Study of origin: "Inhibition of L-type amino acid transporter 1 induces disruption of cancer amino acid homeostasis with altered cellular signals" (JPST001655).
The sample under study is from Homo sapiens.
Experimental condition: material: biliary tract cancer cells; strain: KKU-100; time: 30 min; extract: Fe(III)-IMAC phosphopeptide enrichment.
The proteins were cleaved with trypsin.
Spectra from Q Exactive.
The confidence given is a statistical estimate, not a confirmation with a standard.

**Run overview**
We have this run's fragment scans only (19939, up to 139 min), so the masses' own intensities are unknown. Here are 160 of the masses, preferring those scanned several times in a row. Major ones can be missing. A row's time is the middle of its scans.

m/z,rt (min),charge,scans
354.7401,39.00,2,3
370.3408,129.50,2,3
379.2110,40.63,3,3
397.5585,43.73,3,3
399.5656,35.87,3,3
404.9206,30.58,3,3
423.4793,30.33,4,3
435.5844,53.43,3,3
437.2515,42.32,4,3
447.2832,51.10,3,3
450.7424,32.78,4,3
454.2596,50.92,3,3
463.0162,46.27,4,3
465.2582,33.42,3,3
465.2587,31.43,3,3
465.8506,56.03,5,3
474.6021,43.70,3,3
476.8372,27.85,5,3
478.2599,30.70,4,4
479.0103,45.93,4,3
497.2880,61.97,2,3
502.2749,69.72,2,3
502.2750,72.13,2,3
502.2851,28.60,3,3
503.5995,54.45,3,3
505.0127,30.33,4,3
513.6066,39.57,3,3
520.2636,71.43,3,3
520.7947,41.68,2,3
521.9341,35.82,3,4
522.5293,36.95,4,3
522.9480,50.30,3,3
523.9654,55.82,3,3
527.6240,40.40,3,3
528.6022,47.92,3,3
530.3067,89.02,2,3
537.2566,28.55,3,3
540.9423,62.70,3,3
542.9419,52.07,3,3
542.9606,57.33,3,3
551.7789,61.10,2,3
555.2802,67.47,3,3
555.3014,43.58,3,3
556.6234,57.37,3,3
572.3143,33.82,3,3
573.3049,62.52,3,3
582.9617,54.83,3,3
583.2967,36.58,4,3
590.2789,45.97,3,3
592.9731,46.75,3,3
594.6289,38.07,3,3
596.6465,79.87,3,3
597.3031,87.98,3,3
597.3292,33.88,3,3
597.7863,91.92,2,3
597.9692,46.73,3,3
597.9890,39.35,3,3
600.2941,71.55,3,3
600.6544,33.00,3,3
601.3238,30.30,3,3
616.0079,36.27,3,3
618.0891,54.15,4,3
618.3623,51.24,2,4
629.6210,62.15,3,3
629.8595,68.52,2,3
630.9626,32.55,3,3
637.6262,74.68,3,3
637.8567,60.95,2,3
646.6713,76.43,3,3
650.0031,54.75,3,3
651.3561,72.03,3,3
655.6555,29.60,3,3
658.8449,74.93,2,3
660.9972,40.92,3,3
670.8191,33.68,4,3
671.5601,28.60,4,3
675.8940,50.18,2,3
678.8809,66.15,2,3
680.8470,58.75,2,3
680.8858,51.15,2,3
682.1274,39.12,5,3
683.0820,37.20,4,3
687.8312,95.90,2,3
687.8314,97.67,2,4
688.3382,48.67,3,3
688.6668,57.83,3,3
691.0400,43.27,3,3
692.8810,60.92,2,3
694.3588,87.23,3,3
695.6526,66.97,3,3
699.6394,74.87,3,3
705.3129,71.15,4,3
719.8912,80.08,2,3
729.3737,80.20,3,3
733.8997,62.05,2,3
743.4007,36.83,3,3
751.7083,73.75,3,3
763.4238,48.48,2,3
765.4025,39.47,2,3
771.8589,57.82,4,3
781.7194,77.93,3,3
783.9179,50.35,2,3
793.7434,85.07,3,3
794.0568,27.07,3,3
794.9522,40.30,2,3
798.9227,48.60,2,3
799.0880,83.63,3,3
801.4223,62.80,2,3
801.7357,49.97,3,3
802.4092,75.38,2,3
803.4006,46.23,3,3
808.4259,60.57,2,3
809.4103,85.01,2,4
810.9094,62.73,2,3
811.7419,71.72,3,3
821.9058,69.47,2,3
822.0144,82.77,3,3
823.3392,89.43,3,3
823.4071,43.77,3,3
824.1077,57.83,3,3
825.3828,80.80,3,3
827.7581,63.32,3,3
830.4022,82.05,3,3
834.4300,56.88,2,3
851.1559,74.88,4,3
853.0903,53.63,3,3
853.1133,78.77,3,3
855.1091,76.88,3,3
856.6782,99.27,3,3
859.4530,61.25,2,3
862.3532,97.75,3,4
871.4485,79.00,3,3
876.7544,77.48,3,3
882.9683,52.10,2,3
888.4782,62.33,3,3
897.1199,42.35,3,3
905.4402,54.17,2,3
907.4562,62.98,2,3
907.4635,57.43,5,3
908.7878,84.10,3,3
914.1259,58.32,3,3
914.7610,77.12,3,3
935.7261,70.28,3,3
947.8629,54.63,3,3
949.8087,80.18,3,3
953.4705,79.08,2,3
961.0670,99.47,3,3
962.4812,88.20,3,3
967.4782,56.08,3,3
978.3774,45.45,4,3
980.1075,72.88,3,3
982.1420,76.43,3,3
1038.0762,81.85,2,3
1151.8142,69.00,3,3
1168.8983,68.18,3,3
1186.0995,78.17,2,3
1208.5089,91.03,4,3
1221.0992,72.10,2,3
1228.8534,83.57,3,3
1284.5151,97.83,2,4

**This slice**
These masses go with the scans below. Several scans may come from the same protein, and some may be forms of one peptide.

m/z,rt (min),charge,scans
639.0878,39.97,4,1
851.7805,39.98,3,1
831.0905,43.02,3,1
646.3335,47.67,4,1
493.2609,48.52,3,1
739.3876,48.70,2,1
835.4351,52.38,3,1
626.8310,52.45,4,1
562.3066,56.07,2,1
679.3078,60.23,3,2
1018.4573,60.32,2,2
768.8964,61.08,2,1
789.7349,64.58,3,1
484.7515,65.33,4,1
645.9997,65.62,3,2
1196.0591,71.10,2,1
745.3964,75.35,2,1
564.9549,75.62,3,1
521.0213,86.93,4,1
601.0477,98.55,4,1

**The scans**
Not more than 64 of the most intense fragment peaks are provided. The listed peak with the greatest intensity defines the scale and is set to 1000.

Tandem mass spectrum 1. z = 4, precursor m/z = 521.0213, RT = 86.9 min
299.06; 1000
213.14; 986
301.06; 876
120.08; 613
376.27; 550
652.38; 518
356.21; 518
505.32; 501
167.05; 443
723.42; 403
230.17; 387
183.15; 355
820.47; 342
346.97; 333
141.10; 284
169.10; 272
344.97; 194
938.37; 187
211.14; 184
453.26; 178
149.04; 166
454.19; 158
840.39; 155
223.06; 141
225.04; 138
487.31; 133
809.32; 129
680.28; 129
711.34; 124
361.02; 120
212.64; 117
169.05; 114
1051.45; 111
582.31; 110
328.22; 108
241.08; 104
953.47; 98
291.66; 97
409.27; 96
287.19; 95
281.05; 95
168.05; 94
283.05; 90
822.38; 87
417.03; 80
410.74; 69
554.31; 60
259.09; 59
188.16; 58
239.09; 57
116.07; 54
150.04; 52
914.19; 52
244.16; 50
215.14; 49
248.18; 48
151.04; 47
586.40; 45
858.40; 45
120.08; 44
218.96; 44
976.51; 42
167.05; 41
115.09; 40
Interpretation: [TMT6plex]-GS[Phospho]PEEELPLPAFEK[TMT6plex] (confidence 99%)
From: Tight junction-associated protein 1 (TJAP1, Q5JTD0)
Marked peaks:
  376.27 y1+
  505.32 y2+
  652.38 y3+
  723.42 y4+
  820.47 y5+
  410.74 y5++
  287.19 b1+
  454.19 b2+
  680.28 b4+
  809.32 b5+
  938.37 b6+
  1051.45 b7+
  487.31 y2-H2O+
  244.16 y2-H2O++
  356.21 b2-H3PO4+
  453.26 b3-H3PO4+
  582.31 b4-H3PO4+
  711.34 b5-H3PO4+
  840.39 b6-H3PO4+
  953.47 b7-H3PO4+
  120.08 immonium F
  230.17 tag ion

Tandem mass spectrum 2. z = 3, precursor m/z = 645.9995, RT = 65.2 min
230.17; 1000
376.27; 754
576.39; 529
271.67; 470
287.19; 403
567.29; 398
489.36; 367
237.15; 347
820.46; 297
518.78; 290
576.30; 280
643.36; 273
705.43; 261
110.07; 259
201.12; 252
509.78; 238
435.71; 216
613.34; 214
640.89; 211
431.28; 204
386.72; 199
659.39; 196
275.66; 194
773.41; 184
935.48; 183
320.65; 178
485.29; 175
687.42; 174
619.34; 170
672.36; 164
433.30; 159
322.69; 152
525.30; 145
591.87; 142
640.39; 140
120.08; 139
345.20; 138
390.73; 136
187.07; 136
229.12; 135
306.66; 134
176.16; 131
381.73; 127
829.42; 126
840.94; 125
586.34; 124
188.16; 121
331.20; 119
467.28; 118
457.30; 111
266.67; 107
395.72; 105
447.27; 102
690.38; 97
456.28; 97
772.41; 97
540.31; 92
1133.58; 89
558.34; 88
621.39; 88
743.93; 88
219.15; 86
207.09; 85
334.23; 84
Interpretation: [TMT6plex]-SRS[Phospho]FTLDDESLK[TMT6plex] (confidence 98%)
From: Proline and serine-rich protein 2 (PROSER2, Q86WR7)
Marked peaks:
  376.27 y1+
  489.36 y2+
  576.39 y3+
  705.43 y4+
  820.46 y5+
  935.48 y6+
  237.15 b2++
  320.65 b3++
  687.42 y4-H2O+
  456.28 b2-NH3+
  271.67 b3-H3PO4++
  345.20 b4-H3PO4++
  395.72 b5-H3PO4++
  435.71 b5-H2O++
  509.78 b7-H3PO4++
  1133.58 b8-H3PO4+
  567.29 b8-H3PO4++
  613.34 precursor-H3PO4+++
  120.08 immonium F
  230.17 tag ion

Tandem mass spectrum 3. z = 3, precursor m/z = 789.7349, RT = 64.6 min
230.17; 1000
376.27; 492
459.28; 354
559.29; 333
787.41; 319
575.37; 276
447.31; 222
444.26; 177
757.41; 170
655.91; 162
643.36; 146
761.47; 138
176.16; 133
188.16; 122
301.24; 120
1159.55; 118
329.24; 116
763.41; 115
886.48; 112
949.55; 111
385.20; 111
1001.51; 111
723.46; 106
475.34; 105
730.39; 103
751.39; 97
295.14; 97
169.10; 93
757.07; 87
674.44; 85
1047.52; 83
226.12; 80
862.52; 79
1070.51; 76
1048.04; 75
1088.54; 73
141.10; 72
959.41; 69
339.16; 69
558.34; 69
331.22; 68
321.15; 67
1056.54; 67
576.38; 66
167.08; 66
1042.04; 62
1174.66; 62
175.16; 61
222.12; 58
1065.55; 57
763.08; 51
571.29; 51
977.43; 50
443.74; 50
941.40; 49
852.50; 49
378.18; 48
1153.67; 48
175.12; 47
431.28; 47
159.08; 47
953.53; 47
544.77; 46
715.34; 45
Interpretation: [TMT6plex]-VDDSS[Phospho]EDK[TMT6plex]TEFTVK[TMT6plex] (confidence 55%); or [TMT6plex]-VDDS[Phospho]SEDK[TMT6plex]TEFTVK[TMT6plex] (confidence 45%)
From: Alanine--tRNA ligase, cytoplasmic (AARS1, P49588)
Marked peaks for the first candidate:
  376.27 y1+
  475.34 y2+
  723.46 y4+
  852.50 y5+
  655.91 y7++
  329.24 b1+
  444.26 b2+
  559.29 b3+
  715.34 b5-H3PO4+
  959.41 b7-H3PO4+
  301.24 a1+
  757.07 precursor-H3PO4+++
  230.17 tag ion
  757.41 precursor-H3PO4+++ isotope

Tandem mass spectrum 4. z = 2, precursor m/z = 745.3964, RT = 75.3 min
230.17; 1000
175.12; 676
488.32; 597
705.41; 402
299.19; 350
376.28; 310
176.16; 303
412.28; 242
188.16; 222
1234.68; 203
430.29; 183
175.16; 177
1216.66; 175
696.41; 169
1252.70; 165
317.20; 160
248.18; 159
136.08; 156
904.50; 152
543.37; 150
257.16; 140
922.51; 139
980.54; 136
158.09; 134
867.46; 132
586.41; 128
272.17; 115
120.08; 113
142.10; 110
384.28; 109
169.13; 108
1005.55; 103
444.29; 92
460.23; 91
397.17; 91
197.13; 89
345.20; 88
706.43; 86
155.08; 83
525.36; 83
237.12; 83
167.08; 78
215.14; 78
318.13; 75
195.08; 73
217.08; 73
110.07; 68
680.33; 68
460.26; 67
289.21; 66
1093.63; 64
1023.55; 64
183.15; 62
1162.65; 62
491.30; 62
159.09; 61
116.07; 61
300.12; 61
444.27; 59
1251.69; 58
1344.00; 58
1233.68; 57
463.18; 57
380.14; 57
Interpretation: [TMT6plex]-S[Phospho]LIYTDTLVR (confidence 95%)
From: Isoform 2 of NHS-like protein 1 (NHSL1, Q5SYE7-2)
Marked peaks:
  175.12 y1+
  488.32 y4+
  867.46 y7+
  980.54 y8+
  1093.63 y9+
  397.17 b1+
  158.09 y1-NH3+
  257.16 y2-NH3+
  412.28 b2-H3PO4+
  525.36 b3-H3PO4+
  904.50 b6-H3PO4+
  1005.55 b7-H3PO4+
  696.41 precursor-H3PO4++
  300.12 internal TDT-H2O
  318.13 internal TDT
  380.14 internal YTD
  136.08 immonium Y
  230.17 tag ion

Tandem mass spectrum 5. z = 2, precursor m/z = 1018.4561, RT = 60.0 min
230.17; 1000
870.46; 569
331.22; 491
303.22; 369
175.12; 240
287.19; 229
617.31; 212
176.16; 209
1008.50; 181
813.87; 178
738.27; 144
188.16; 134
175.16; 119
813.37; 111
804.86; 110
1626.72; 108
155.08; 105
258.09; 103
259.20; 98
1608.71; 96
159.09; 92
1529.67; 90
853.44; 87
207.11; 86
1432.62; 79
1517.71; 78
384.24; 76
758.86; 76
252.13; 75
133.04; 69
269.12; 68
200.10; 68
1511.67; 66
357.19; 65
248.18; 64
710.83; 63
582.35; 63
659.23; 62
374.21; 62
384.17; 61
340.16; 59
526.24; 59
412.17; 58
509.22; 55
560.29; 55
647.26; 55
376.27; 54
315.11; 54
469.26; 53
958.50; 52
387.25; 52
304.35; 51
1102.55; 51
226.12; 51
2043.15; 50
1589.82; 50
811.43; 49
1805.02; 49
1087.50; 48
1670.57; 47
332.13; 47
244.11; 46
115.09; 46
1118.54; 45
Interpretation: [TMT6plex]-TPPGPC[Carbamidomethyl]C[Carbamidomethyl]S[Phospho]PGVGWAQR (confidence 90%)
From: Cytoplasmic tRNA 2-thiolation protein 2 (CTU2, Q2VPK5)
Marked peaks:
  175.12 y1+
  374.21 y3+
  560.29 y4+
  617.31 y5+
  870.46 y8+
  331.22 b1+
  582.35 b4+
  357.19 y3-NH3+
  853.44 y8-NH3+
  303.22 a1+
  252.13 internal PPG
  315.11 internal GPC[Carbamidomethyl]
  412.17 internal PGPC[Carbamidomethyl]
  509.22 internal PPGPC[Carbamidomethyl]
  133.04 immonium C(cam)
  159.09 immonium W
  230.17 tag ion

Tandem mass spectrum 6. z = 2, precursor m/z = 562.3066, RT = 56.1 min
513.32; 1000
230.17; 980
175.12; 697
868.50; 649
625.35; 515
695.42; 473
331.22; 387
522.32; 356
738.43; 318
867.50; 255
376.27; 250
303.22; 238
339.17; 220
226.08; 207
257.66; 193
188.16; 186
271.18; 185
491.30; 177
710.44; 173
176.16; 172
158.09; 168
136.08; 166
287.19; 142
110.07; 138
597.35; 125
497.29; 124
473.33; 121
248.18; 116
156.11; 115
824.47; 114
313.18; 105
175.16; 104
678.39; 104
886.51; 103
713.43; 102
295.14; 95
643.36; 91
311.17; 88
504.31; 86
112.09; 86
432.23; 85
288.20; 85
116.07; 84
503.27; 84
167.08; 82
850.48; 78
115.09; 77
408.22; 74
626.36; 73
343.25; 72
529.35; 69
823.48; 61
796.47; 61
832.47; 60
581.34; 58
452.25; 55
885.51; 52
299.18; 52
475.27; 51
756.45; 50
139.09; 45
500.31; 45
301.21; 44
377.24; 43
Interpretation: [TMT6plex]-TPS[Phospho]QIIR (confidence 95%)
From: OTU domain-containing protein 4 (OTUD4, Q01804)
Marked peaks:
  175.12 y1+
  288.20 y2+
  529.35 y4+
  331.22 b1+
  158.09 y1-NH3+
  271.18 y2-NH3+
  695.42 y6-H3PO4+
  497.29 b3-H3PO4+
  625.35 b4-H3PO4+
  738.43 b5-H3PO4+
  303.22 a1+
  513.32 precursor-H3PO4++
  112.09 immonium R-NH3
  230.17 tag ion

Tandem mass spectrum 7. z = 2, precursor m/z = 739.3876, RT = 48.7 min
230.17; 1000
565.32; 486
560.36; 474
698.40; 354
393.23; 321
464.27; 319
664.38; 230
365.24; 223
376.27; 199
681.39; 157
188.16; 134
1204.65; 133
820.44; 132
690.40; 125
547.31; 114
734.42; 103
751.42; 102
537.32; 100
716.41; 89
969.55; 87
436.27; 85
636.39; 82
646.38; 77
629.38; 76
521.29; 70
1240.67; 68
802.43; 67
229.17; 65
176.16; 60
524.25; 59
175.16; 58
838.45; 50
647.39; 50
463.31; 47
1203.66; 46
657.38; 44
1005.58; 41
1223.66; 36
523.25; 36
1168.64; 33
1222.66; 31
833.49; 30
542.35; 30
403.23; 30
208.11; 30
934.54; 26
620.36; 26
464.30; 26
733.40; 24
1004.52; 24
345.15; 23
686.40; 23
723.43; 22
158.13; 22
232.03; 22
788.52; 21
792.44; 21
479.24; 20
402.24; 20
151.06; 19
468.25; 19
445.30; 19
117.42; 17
Interpretation: [TMT6plex]-YATVSS[Phospho]PSK[TMT6plex] (confidence 95%)
From: OTU domain-containing protein 4 (OTUD4, Q01804)
Marked peaks:
  376.27 y1+
  463.31 y2+
  560.36 y3+
  393.23 b1+
  464.27 b2+
  565.32 b3+
  664.38 b4+
  751.42 b5+
  445.30 y2-H2O+
  542.35 y3-H2O+
  629.38 y4-H3PO4+
  716.41 y5-H3PO4+
  547.31 b3-H2O+
  646.38 b4-H2O+
  733.40 b5-H2O+
  820.44 b6-H3PO4+
  1004.52 b8-H3PO4+
  365.24 a1+
  436.27 a2+
  537.32 a3+
  636.39 a4+
  723.43 a5+
  690.40 precursor-H3PO4++
  230.17 tag ion

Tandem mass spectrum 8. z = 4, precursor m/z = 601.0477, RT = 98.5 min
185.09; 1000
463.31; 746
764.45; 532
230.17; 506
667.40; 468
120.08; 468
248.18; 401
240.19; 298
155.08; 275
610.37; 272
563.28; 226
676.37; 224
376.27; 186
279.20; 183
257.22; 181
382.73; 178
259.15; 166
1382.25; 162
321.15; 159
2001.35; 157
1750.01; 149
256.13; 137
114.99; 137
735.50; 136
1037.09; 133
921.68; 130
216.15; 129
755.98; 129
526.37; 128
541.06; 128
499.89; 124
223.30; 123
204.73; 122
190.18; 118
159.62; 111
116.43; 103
Interpretation: [Acetyl]-AAAS[Phospho]VT[Phospho]PPGSLELLQPGFSK[TMT6plex] (confidence 45%); or [Acetyl]-AAASVT[Phospho]PPGS[Phospho]LELLQPGFSK[TMT6plex] (confidence 40%); or [Acetyl]-AAAS[Phospho]VTPPGS[Phospho]LELLQPGFSK[TMT6plex] (confidence 5%)
From: TNF receptor-associated factor 2 (TRAF2, Q12933)
Marked peaks for the first candidate:
  376.27 y1+
  463.31 y2+
  610.37 y3+
  667.40 y4+
  764.45 y5+
  382.73 y5++
  185.09 b2+
  256.13 b3+
  155.08 internal PG
  120.08 immonium F
  230.17 tag ion

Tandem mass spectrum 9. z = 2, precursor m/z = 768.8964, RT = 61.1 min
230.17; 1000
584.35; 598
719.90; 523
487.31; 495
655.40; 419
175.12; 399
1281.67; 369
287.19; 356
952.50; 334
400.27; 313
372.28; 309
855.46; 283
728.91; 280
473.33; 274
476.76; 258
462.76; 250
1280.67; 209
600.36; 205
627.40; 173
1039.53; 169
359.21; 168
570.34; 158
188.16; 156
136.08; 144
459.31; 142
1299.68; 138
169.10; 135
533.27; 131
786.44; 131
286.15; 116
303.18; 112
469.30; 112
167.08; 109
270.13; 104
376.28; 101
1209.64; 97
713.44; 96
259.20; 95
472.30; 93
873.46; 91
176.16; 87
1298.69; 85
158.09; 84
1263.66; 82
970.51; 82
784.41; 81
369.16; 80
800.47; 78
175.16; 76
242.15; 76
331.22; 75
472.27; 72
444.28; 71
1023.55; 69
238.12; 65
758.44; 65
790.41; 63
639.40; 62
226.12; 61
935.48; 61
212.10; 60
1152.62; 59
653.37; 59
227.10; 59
Interpretation: [TMT6plex]-GLSPAMS[Phospho]PALQR (confidence 99%)
From: Splicing factor ESS-2 homolog (ESS2, Q96DF8)
Marked peaks:
  175.12 y1+
  303.18 y2+
  287.19 b1+
  400.27 b2+
  487.31 b3+
  655.40 b5+
  786.44 b6+
  158.09 y1-NH3+
  286.15 y2-NH3+
  653.37 y6-H3PO4+
  784.41 y7-H3PO4+
  476.76 y9-H3PO4++
  1039.53 y10-H3PO4+
  1152.62 y11-H3PO4+
  469.30 b3-H2O+
  855.46 b7-H3PO4+
  952.50 b8-H3PO4+
  1023.55 b9-H3PO4+
  259.20 a1+
  372.28 a2+
  459.31 a3+
  627.40 a5+
  758.44 a6+
  719.90 precursor-H3PO4++
  169.10 internal PA
  242.15 internal LQ
  230.17 tag ion

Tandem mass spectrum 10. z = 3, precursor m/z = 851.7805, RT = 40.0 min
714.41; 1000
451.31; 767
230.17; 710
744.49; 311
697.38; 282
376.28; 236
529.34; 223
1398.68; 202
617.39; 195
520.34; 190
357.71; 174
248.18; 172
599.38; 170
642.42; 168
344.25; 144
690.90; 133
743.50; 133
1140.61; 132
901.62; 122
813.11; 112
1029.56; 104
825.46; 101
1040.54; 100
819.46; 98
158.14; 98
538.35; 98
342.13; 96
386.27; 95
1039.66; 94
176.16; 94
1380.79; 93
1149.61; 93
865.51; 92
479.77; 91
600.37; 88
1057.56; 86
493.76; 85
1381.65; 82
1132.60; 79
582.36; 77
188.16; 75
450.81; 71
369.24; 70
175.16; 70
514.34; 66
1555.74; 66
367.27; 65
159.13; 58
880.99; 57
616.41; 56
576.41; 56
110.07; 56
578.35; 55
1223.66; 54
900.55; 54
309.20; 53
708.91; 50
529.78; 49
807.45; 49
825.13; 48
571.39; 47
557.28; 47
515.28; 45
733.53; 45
Interpretation: [TMT6plex]-RVNN[Deamidated]GNT[Phospho]APEDSSPAK[TMT6plex]K[TMT6plex] (confidence 70%); or something unlisted (confidence 30%)
From: Poly [ADP-ribose] polymerase 2 (PARP2, Q9UGN5), if the peptide is right
Marked peaks:
  376.28 y1+
  733.53 y2+
  367.27 y2++
  901.62 y4+
  451.31 y4++
  538.35 y6++
  708.91 y9++
  386.27 b1+
  599.38 b3+
  714.41 b4+
  357.71 b4++
  529.34 y6-H2O++
  582.36 b3-NH3+
  697.38 b4-NH3+
  1040.54 b16-H3PO4++
  571.39 a3+
  342.13 internal PED
  230.17 tag ion

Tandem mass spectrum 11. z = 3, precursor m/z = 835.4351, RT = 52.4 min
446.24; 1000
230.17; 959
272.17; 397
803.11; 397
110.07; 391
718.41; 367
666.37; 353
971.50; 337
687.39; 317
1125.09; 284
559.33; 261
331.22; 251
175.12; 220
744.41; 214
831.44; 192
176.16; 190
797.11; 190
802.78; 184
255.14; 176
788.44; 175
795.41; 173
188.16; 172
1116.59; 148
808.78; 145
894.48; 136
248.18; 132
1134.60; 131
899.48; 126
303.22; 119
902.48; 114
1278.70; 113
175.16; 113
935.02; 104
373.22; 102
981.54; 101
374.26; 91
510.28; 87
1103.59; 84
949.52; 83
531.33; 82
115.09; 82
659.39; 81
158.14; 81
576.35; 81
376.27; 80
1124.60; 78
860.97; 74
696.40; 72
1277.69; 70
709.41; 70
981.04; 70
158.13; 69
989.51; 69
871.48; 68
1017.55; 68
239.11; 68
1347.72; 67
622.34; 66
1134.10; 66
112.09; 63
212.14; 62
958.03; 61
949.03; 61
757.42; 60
Interpretation: [TMT6plex]-TDLQGSAS[Phospho]PSK[TMT6plex]VEGVHTPR (confidence 75%); or [TMT6plex]-TDLQGSASPS[Phospho]K[TMT6plex]VEGVHTPR (confidence 20%)
From: Phosphofurin acidic cluster sorting protein 1 (PACS1, Q6VY07)
Marked peaks for the first candidate:
  175.12 y1+
  272.17 y2+
  373.22 y3+
  510.28 y4+
  666.37 y6+
  795.41 y7+
  894.48 y8+
  718.41 y11++
  331.22 b1+
  446.24 b2+
  559.33 b3+
  687.39 b4+
  744.41 b5+
  831.44 b6+
  902.48 b7+
  255.14 y2-NH3+
  709.41 y11-H2O++
  788.44 y13-H3PO4++
  981.04 y17-H3PO4++
  971.50 b8-H3PO4+
  899.48 b14-H3PO4++
  949.03 b15-H3PO4++
  1017.55 b16-H3PO4++
  303.22 a1+
  531.33 a3+
  659.39 a4+
  802.78 precursor-H3PO4+++
  239.11 internal HT
  110.07 immonium H
  112.09 immonium R-NH3
  230.17 tag ion
  803.11 precursor-H3PO4+++ isotope
  949.52 b15-H3PO4++ isotope
  981.54 y17-H3PO4++ isotope

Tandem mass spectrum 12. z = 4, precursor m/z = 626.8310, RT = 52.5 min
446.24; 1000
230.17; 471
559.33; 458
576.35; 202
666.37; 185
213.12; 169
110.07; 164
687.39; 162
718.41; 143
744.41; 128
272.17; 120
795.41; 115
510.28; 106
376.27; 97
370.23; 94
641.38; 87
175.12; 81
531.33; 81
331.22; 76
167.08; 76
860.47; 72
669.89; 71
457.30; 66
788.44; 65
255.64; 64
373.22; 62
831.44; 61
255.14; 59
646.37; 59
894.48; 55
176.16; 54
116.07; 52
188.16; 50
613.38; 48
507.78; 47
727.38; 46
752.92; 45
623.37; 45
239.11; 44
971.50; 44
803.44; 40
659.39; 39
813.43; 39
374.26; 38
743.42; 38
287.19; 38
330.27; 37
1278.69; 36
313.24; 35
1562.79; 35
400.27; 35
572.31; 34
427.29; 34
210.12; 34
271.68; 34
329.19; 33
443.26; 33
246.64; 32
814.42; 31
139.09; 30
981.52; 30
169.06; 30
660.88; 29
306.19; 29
Interpretation: [TMT6plex]-TDLQGSAS[Phospho]PSK[TMT6plex]VEGVHTPR (confidence 99%)
From: Phosphofurin acidic cluster sorting protein 1 (PACS1, Q6VY07)
Marked peaks:
  175.12 y1+
  272.17 y2+
  373.22 y3+
  510.28 y4+
  255.64 y4++
  666.37 y6+
  795.41 y7+
  894.48 y8+
  669.89 y10++
  718.41 y11++
  331.22 b1+
  446.24 b2+
  559.33 b3+
  687.39 b4+
  744.41 b5+
  831.44 b6+
  255.14 y2-NH3+
  246.64 y4-H2O++
  660.88 y10-H2O++
  752.92 y12-H3PO4++
  788.44 y13-H3PO4++
  860.47 y15-H3PO4++
  727.38 b5-NH3+
  813.43 b6-H2O+
  814.42 b6-NH3+
  971.50 b8-H3PO4+
  531.33 a3+
  659.39 a4+
  803.44 a6+
  239.11 internal HT
  110.07 immonium H
  230.17 tag ion

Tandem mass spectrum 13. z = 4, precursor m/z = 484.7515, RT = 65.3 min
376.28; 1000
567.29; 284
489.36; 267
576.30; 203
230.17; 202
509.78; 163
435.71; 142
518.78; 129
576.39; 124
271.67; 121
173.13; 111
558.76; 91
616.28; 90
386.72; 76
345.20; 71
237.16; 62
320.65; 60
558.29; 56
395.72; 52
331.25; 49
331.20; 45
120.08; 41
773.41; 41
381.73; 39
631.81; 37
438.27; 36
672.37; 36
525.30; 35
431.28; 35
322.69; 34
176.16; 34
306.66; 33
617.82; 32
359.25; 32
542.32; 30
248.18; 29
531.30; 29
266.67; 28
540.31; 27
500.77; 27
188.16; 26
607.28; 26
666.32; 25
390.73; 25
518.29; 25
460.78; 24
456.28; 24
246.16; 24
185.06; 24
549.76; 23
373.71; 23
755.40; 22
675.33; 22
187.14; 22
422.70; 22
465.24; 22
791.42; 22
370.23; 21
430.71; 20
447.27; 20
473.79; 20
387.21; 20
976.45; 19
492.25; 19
Same neutral mass as scan 2, at another charge and at about the same time. Shared peaks include scan 2's b2++, b3++, y1+, y2+ and y3+.
Interpretation: [TMT6plex]-SRS[Phospho]FTLDDESLK[TMT6plex] (confidence 95%)
From: Proline and serine-rich protein 2 (PROSER2, Q86WR7)
Marked peaks:
  376.28 y1+
  489.36 y2+
  576.39 y3+
  237.16 b2++
  320.65 b3++
  558.76 b7++
  616.28 b8++
  359.25 y1-NH3+
  456.28 b2-NH3+
  542.32 b3-H3PO4+
  271.67 b3-H3PO4++
  345.20 b4-H3PO4++
  395.72 b5-H3PO4++
  435.71 b5-H2O++
  492.25 b6-H2O++
  509.78 b7-H3PO4++
  549.76 b7-H2O++
  567.29 b8-H3PO4++
  607.28 b8-H2O++
  631.81 b9-H3PO4++
  675.33 b10-H3PO4++
  120.08 immonium F
  230.17 tag ion

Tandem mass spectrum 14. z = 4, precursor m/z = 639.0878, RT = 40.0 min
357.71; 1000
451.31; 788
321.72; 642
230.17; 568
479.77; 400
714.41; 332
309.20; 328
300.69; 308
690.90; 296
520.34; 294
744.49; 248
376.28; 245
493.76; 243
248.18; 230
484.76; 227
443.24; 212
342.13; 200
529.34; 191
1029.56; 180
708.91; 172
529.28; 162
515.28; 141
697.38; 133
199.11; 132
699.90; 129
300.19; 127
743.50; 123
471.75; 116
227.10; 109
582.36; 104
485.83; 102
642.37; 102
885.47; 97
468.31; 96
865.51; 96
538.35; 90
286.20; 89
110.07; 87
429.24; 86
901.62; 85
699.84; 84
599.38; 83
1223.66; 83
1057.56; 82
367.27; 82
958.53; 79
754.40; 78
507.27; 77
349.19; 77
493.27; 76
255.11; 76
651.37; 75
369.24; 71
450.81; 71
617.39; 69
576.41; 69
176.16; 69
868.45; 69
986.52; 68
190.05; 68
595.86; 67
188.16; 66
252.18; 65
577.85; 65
Interpretation: [TMT6plex]-RVNN[Deamidated]GNT[Phospho]APEDSSPAK[TMT6plex]K[TMT6plex] (confidence 80%); or something unlisted (confidence 20%)
From: Poly [ADP-ribose] polymerase 2 (PARP2, Q9UGN5), if the peptide is right
Marked peaks:
  376.28 y1+
  367.27 y2++
  901.62 y4+
  451.31 y4++
  538.35 y6++
  595.86 y7++
  708.91 y9++
  599.38 b3+
  300.19 b3++
  714.41 b4+
  357.71 b4++
  885.47 b6+
  443.24 b6++
  485.83 y5-H2O++
  529.34 y6-H2O++
  651.37 y8-H2O++
  699.90 y9-H2O++
  468.31 b2-NH3+
  582.36 b3-NH3+
  697.38 b4-NH3+
  349.19 b4-NH3++
  754.40 b5-NH3+
  868.45 b6-NH3+
  484.76 b7-H3PO4++
  199.11 internal PE-CO
  227.10 internal PE
  342.13 internal PED
  230.17 tag ion

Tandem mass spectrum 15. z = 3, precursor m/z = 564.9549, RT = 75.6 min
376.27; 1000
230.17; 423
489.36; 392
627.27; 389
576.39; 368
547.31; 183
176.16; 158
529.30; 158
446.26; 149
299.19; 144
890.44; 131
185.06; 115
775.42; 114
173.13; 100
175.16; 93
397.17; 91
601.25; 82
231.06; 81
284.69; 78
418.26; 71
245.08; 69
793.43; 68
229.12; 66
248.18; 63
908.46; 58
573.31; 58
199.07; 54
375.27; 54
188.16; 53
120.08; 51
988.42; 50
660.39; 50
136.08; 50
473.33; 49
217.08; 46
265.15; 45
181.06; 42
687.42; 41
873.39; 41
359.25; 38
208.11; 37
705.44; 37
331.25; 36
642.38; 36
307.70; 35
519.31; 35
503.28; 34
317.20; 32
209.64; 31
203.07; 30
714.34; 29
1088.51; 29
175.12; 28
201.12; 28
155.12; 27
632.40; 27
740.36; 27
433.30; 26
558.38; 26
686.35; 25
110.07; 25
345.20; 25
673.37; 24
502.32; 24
Relative to scan 2, the neutral mass is about 243.13 Da lighter. Recurring here: scan 2's y1+, y2+, y3+ and y4+.
Interpretation: [TMT6plex]-S[Phospho]FTLDDESLK[TMT6plex] (confidence 98%)
From: Proline and serine-rich protein 2 (PROSER2, Q86WR7)
Marked peaks:
  376.27 y1+
  489.36 y2+
  576.39 y3+
  705.44 y4+
  397.17 b1+
  873.39 b5+
  988.42 b6+
  359.25 y1-NH3+
  558.38 y3-H2O+
  687.42 y4-H2O+
  446.26 b2-H3PO4+
  547.31 b3-H3PO4+
  627.27 b3-H2O+
  660.39 b4-H3PO4+
  740.36 b4-H2O+
  775.42 b5-H3PO4+
  890.44 b6-H3PO4+
  173.13 internal SL-CO
  199.07 internal ES-H2O
  201.12 internal SL
  203.07 internal DD-CO
  217.08 internal ES
  229.12 internal LD
  231.06 internal DD
  245.08 internal DE
  120.08 immonium F
  230.17 tag ion

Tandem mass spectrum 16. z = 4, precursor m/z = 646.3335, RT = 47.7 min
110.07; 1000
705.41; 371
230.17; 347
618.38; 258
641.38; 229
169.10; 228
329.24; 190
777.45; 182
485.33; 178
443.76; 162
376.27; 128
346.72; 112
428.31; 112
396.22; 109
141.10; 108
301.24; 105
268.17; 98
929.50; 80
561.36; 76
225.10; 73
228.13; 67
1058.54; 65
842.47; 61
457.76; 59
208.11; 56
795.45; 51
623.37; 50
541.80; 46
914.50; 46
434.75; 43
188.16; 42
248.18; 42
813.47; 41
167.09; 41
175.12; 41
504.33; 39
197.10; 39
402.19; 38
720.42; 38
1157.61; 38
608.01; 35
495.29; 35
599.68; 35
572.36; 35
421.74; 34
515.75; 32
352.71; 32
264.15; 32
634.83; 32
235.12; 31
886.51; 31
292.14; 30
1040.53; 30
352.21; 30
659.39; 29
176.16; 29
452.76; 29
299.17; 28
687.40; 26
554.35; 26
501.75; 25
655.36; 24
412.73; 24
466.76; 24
Interpretation: [TMT6plex]-VVGSS[Phospho]PGHPAVQVESHSGGQK[TMT6plex] (confidence 98%)
From: BRD4-interacting chromatin-remodeling complex-associated protein-like (BICRAL, Q6AI39)
Marked peaks:
  376.27 y1+
  504.33 y2+
  561.36 y3+
  618.38 y4+
  705.41 y5+
  842.47 y6+
  421.74 y6++
  929.50 y7+
  1058.54 y8+
  1157.61 y9+
  329.24 b1+
  428.31 b2+
  485.33 b3+
  572.36 b4+
  515.75 b8++
  687.40 y5-H2O+
  412.73 y6-H2O++
  1040.53 y8-H2O+
  634.83 y10-NH3++
  554.35 b4-H2O+
  641.38 b5-H3PO4+
  795.45 b7-H3PO4+
  466.76 b8-H3PO4++
  301.24 a1+
  141.10 internal PA-CO
  169.10 internal PA
  197.10 internal SH-CO
  225.10 internal SH
  228.13 internal VQ
  235.12 internal HP
  268.17 internal PAV
  292.14 internal PGH
  299.17 internal AVQ
  396.22 internal PAVQ
  495.29 internal PAVQV
  110.07 immonium H
  230.17 tag ion

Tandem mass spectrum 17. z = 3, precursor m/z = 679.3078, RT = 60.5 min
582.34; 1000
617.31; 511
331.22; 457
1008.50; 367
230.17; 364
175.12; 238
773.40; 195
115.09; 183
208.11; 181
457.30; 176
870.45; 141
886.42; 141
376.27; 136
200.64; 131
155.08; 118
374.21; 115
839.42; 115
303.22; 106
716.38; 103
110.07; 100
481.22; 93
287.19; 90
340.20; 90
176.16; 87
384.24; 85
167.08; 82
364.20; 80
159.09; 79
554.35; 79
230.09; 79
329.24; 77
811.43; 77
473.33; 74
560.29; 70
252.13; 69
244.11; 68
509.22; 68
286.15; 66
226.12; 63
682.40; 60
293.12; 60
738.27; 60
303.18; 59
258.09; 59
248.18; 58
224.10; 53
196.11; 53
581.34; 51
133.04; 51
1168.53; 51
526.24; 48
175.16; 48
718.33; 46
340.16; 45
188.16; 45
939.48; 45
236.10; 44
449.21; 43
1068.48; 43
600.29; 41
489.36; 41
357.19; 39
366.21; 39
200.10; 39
Same neutral mass as scan 5, at another charge. The peaks in common include scan 5's b1+, b4+, y1+, y3+, y4+, y5+ and y8+.
Interpretation: [TMT6plex]-TPPGPC[Carbamidomethyl]C[Carbamidomethyl]S[Phospho]PGVGWAQR (confidence 99%)
From: Cytoplasmic tRNA 2-thiolation protein 2 (CTU2, Q2VPK5)
Marked peaks:
  175.12 y1+
  303.18 y2+
  374.21 y3+
  560.29 y4+
  617.31 y5+
  716.38 y6+
  773.40 y7+
  870.45 y8+
  331.22 b1+
  582.34 b4+
  839.42 b6+
  286.15 y2-NH3+
  357.19 y3-NH3+
  600.29 y5-NH3+
  939.48 y9-H3PO4+
  1068.48 b8-H3PO4+
  303.22 a1+
  554.35 a4+
  811.43 a6+
  155.08 internal PG
  200.10 internal AQ
  230.09 internal PC[Carbamidomethyl]-CO
  244.11 internal GW
  252.13 internal PPG
  258.09 internal PC[Carbamidomethyl]
  509.22 internal PPGPC[Carbamidomethyl]
  133.04 immonium C(cam)
  159.09 immonium W
  230.17 tag ion

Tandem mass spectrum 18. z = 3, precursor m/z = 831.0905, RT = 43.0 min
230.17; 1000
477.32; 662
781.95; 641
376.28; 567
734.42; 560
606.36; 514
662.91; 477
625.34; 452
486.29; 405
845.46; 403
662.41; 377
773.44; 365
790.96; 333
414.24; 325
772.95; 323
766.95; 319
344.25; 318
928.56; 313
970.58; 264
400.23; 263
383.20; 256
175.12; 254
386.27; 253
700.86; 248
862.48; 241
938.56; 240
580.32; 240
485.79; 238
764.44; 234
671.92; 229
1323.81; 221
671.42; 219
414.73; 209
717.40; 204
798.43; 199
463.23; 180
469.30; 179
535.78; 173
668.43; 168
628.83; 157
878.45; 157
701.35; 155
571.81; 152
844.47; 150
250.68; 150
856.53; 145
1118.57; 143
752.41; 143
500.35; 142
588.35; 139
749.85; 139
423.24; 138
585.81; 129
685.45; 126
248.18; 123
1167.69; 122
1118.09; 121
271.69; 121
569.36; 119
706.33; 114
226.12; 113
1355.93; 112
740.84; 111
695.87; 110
Interpretation: [TMT6plex]-RRSTDSSSVS[Phospho]GSLQQETK[TMT6plex] (confidence 30%); or [TMT6plex]-RRSTDSSSVSGS[Phospho]LQQETK[TMT6plex] (confidence 25%); or [TMT6plex]-RRS[Phospho]TDSSSVSGSLQQETK[TMT6plex] (confidence 10%); or [TMT6plex]-RRST[Phospho]DSSSVSGSLQQETK[TMT6plex] (confidence 5%); or something unlisted (confidence 30%)
From: Caspase activity and apoptosis inhibitor 1 (CAAP1, Q9H8G2), if the peptide is right
Marked peaks for the first candidate:
  376.28 y1+
  477.32 y2+
  606.36 y3+
  734.42 y4+
  862.48 y5+
  386.27 b1+
  271.69 b2++
  423.24 b5++
  588.35 y3-H2O+
  717.40 y4-NH3+
  844.47 y5-H2O+
  845.46 y5-NH3+
  414.24 b5-H2O++
  414.73 b5-NH3++
  706.33 b11-H2O++
  749.85 b12-H2O++
  798.43 precursor-H3PO4+++
  230.17 tag ion

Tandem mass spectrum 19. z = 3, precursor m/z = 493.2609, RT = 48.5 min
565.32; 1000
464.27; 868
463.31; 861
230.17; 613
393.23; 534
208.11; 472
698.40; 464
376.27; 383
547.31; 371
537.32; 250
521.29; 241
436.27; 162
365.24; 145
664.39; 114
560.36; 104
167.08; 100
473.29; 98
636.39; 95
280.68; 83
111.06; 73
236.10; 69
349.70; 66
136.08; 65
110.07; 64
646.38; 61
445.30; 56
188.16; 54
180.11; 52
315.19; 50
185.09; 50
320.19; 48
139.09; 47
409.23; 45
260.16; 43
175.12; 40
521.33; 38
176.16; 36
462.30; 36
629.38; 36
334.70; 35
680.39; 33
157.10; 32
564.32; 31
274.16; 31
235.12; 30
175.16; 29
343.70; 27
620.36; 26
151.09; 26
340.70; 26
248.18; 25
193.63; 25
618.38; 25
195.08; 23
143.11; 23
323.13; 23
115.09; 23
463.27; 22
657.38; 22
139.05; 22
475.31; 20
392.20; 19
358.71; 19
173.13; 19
Same neutral mass as scan 7, in a different charge state and at about the same time. The peaks in common include scan 7's b1+, b2+, b3+, b4+, y1+, y2+ and y3+.
Interpretation: [TMT6plex]-YATVSS[Phospho]PSK[TMT6plex] (confidence 95%)
From: OTU domain-containing protein 4 (OTUD4, Q01804)
Marked peaks:
  376.27 y1+
  463.31 y2+
  560.36 y3+
  280.68 y3++
  393.23 b1+
  464.27 b2+
  565.32 b3+
  664.39 b4+
  445.30 y2-H2O+
  629.38 y4-H3PO4+
  315.19 y4-H3PO4++
  358.71 y5-H3PO4++
  547.31 b3-H2O+
  646.38 b4-H2O+
  365.24 a1+
  436.27 a2+
  537.32 a3+
  636.39 a4+
  157.10 internal PS-CO
  167.08 internal PS-H2O
  185.09 internal PS
  136.08 immonium Y
  230.17 tag ion

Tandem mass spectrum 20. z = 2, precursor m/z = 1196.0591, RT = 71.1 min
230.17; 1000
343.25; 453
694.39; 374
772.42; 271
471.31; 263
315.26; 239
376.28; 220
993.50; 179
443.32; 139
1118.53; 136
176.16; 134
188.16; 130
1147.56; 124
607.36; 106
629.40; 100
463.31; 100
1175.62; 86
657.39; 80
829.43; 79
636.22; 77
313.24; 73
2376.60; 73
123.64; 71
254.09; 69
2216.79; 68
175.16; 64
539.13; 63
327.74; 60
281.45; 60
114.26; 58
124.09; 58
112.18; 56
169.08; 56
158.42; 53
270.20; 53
Interpretation: [TMT6plex]-LQWDGSSDLS[Phospho]PSDSGSSK[TMT6plex] (confidence 99%)
From: Ataxin-7-like protein 3 (ATXN7L3, Q14CW9)
Marked peaks:
  376.28 y1+
  463.31 y2+
  607.36 y4+
  694.39 y5+
  993.50 y8+
  343.25 b1+
  471.31 b2+
  657.39 b3+
  772.42 b4+
  829.43 b5+
  1118.53 b8+
  315.26 a1+
  443.32 a2+
  629.40 a3+
  230.17 tag ion

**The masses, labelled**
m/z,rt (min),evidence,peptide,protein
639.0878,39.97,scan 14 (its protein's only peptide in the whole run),[TMT6plex]-RVNN[Deamidated]GNT[Phospho]APEDSSPAK[TMT6plex]K[TMT6plex] (uncertain),"PARP2, if the peptide is right (rests on one peptide)"
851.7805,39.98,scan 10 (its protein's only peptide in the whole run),[TMT6plex]-RVNN[Deamidated]GNT[Phospho]APEDSSPAK[TMT6plex]K[TMT6plex] (uncertain),"PARP2, if the peptide is right (rests on one peptide)"
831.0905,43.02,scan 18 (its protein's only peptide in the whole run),[TMT6plex]-RRSTDSSSVS[Phospho]GSLQQETK[TMT6plex] (only a guess),"CAAP1, if the peptide is right (rests on one peptide)"
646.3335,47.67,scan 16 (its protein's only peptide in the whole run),[TMT6plex]-VVGSS[Phospho]PGHPAVQVESHSGGQK[TMT6plex],BICRAL (rests on one peptide)
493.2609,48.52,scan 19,[TMT6plex]-YATVSS[Phospho]PSK[TMT6plex],OTUD4
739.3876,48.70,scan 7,[TMT6plex]-YATVSS[Phospho]PSK[TMT6plex],OTUD4
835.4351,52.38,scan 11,[TMT6plex]-TDLQGSAS[Phospho]PSK[TMT6plex]VEGVHTPR (site uncertain),PACS1
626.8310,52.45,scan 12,[TMT6plex]-TDLQGSAS[Phospho]PSK[TMT6plex]VEGVHTPR,PACS1
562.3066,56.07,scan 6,[TMT6plex]-TPS[Phospho]QIIR,OTUD4
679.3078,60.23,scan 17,[TMT6plex]-TPPGPC[Carbamidomethyl]C[Carbamidomethyl]S[Phospho]PGVGWAQR,CTU2
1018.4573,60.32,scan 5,[TMT6plex]-TPPGPC[Carbamidomethyl]C[Carbamidomethyl]S[Phospho]PGVGWAQR,CTU2
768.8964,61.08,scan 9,[TMT6plex]-GLSPAMS[Phospho]PALQR,ESS2
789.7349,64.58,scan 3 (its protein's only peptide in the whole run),[TMT6plex]-VDDSS[Phospho]EDK[TMT6plex]TEFTVK[TMT6plex] (site uncertain),AARS1 (rests on one peptide)
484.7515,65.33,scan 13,[TMT6plex]-SRS[Phospho]FTLDDESLK[TMT6plex],PROSER2
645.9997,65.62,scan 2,[TMT6plex]-SRS[Phospho]FTLDDESLK[TMT6plex],PROSER2
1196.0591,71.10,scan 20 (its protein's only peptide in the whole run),[TMT6plex]-LQWDGSSDLS[Phospho]PSDSGSSK[TMT6plex],ATXN7L3 (rests on one peptide)
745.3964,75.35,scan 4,[TMT6plex]-S[Phospho]LIYTDTLVR,NHSL1
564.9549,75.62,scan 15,[TMT6plex]-S[Phospho]FTLDDESLK[TMT6plex],PROSER2
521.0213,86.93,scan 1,[TMT6plex]-GS[Phospho]PEEELPLPAFEK[TMT6plex],TJAP1
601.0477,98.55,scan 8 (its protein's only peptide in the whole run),[Acetyl]-AAAS[Phospho]VT[Phospho]PPGSLELLQPGFSK[TMT6plex] (site uncertain),TRAF2 (rests on one peptide)

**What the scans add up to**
- Scans 2, 13 and 15: 2 peptides of Proline and serine-rich protein 2 (PROSER2, Q86WR7). These scans cover residues 41-52 of its 435 residues.
- Scans 6, 7 and 19: 2 peptides of OTU domain-containing protein 4 (OTUD4, Q01804). These scans cover residues 414-420 and 541-549 of its 1114 residues.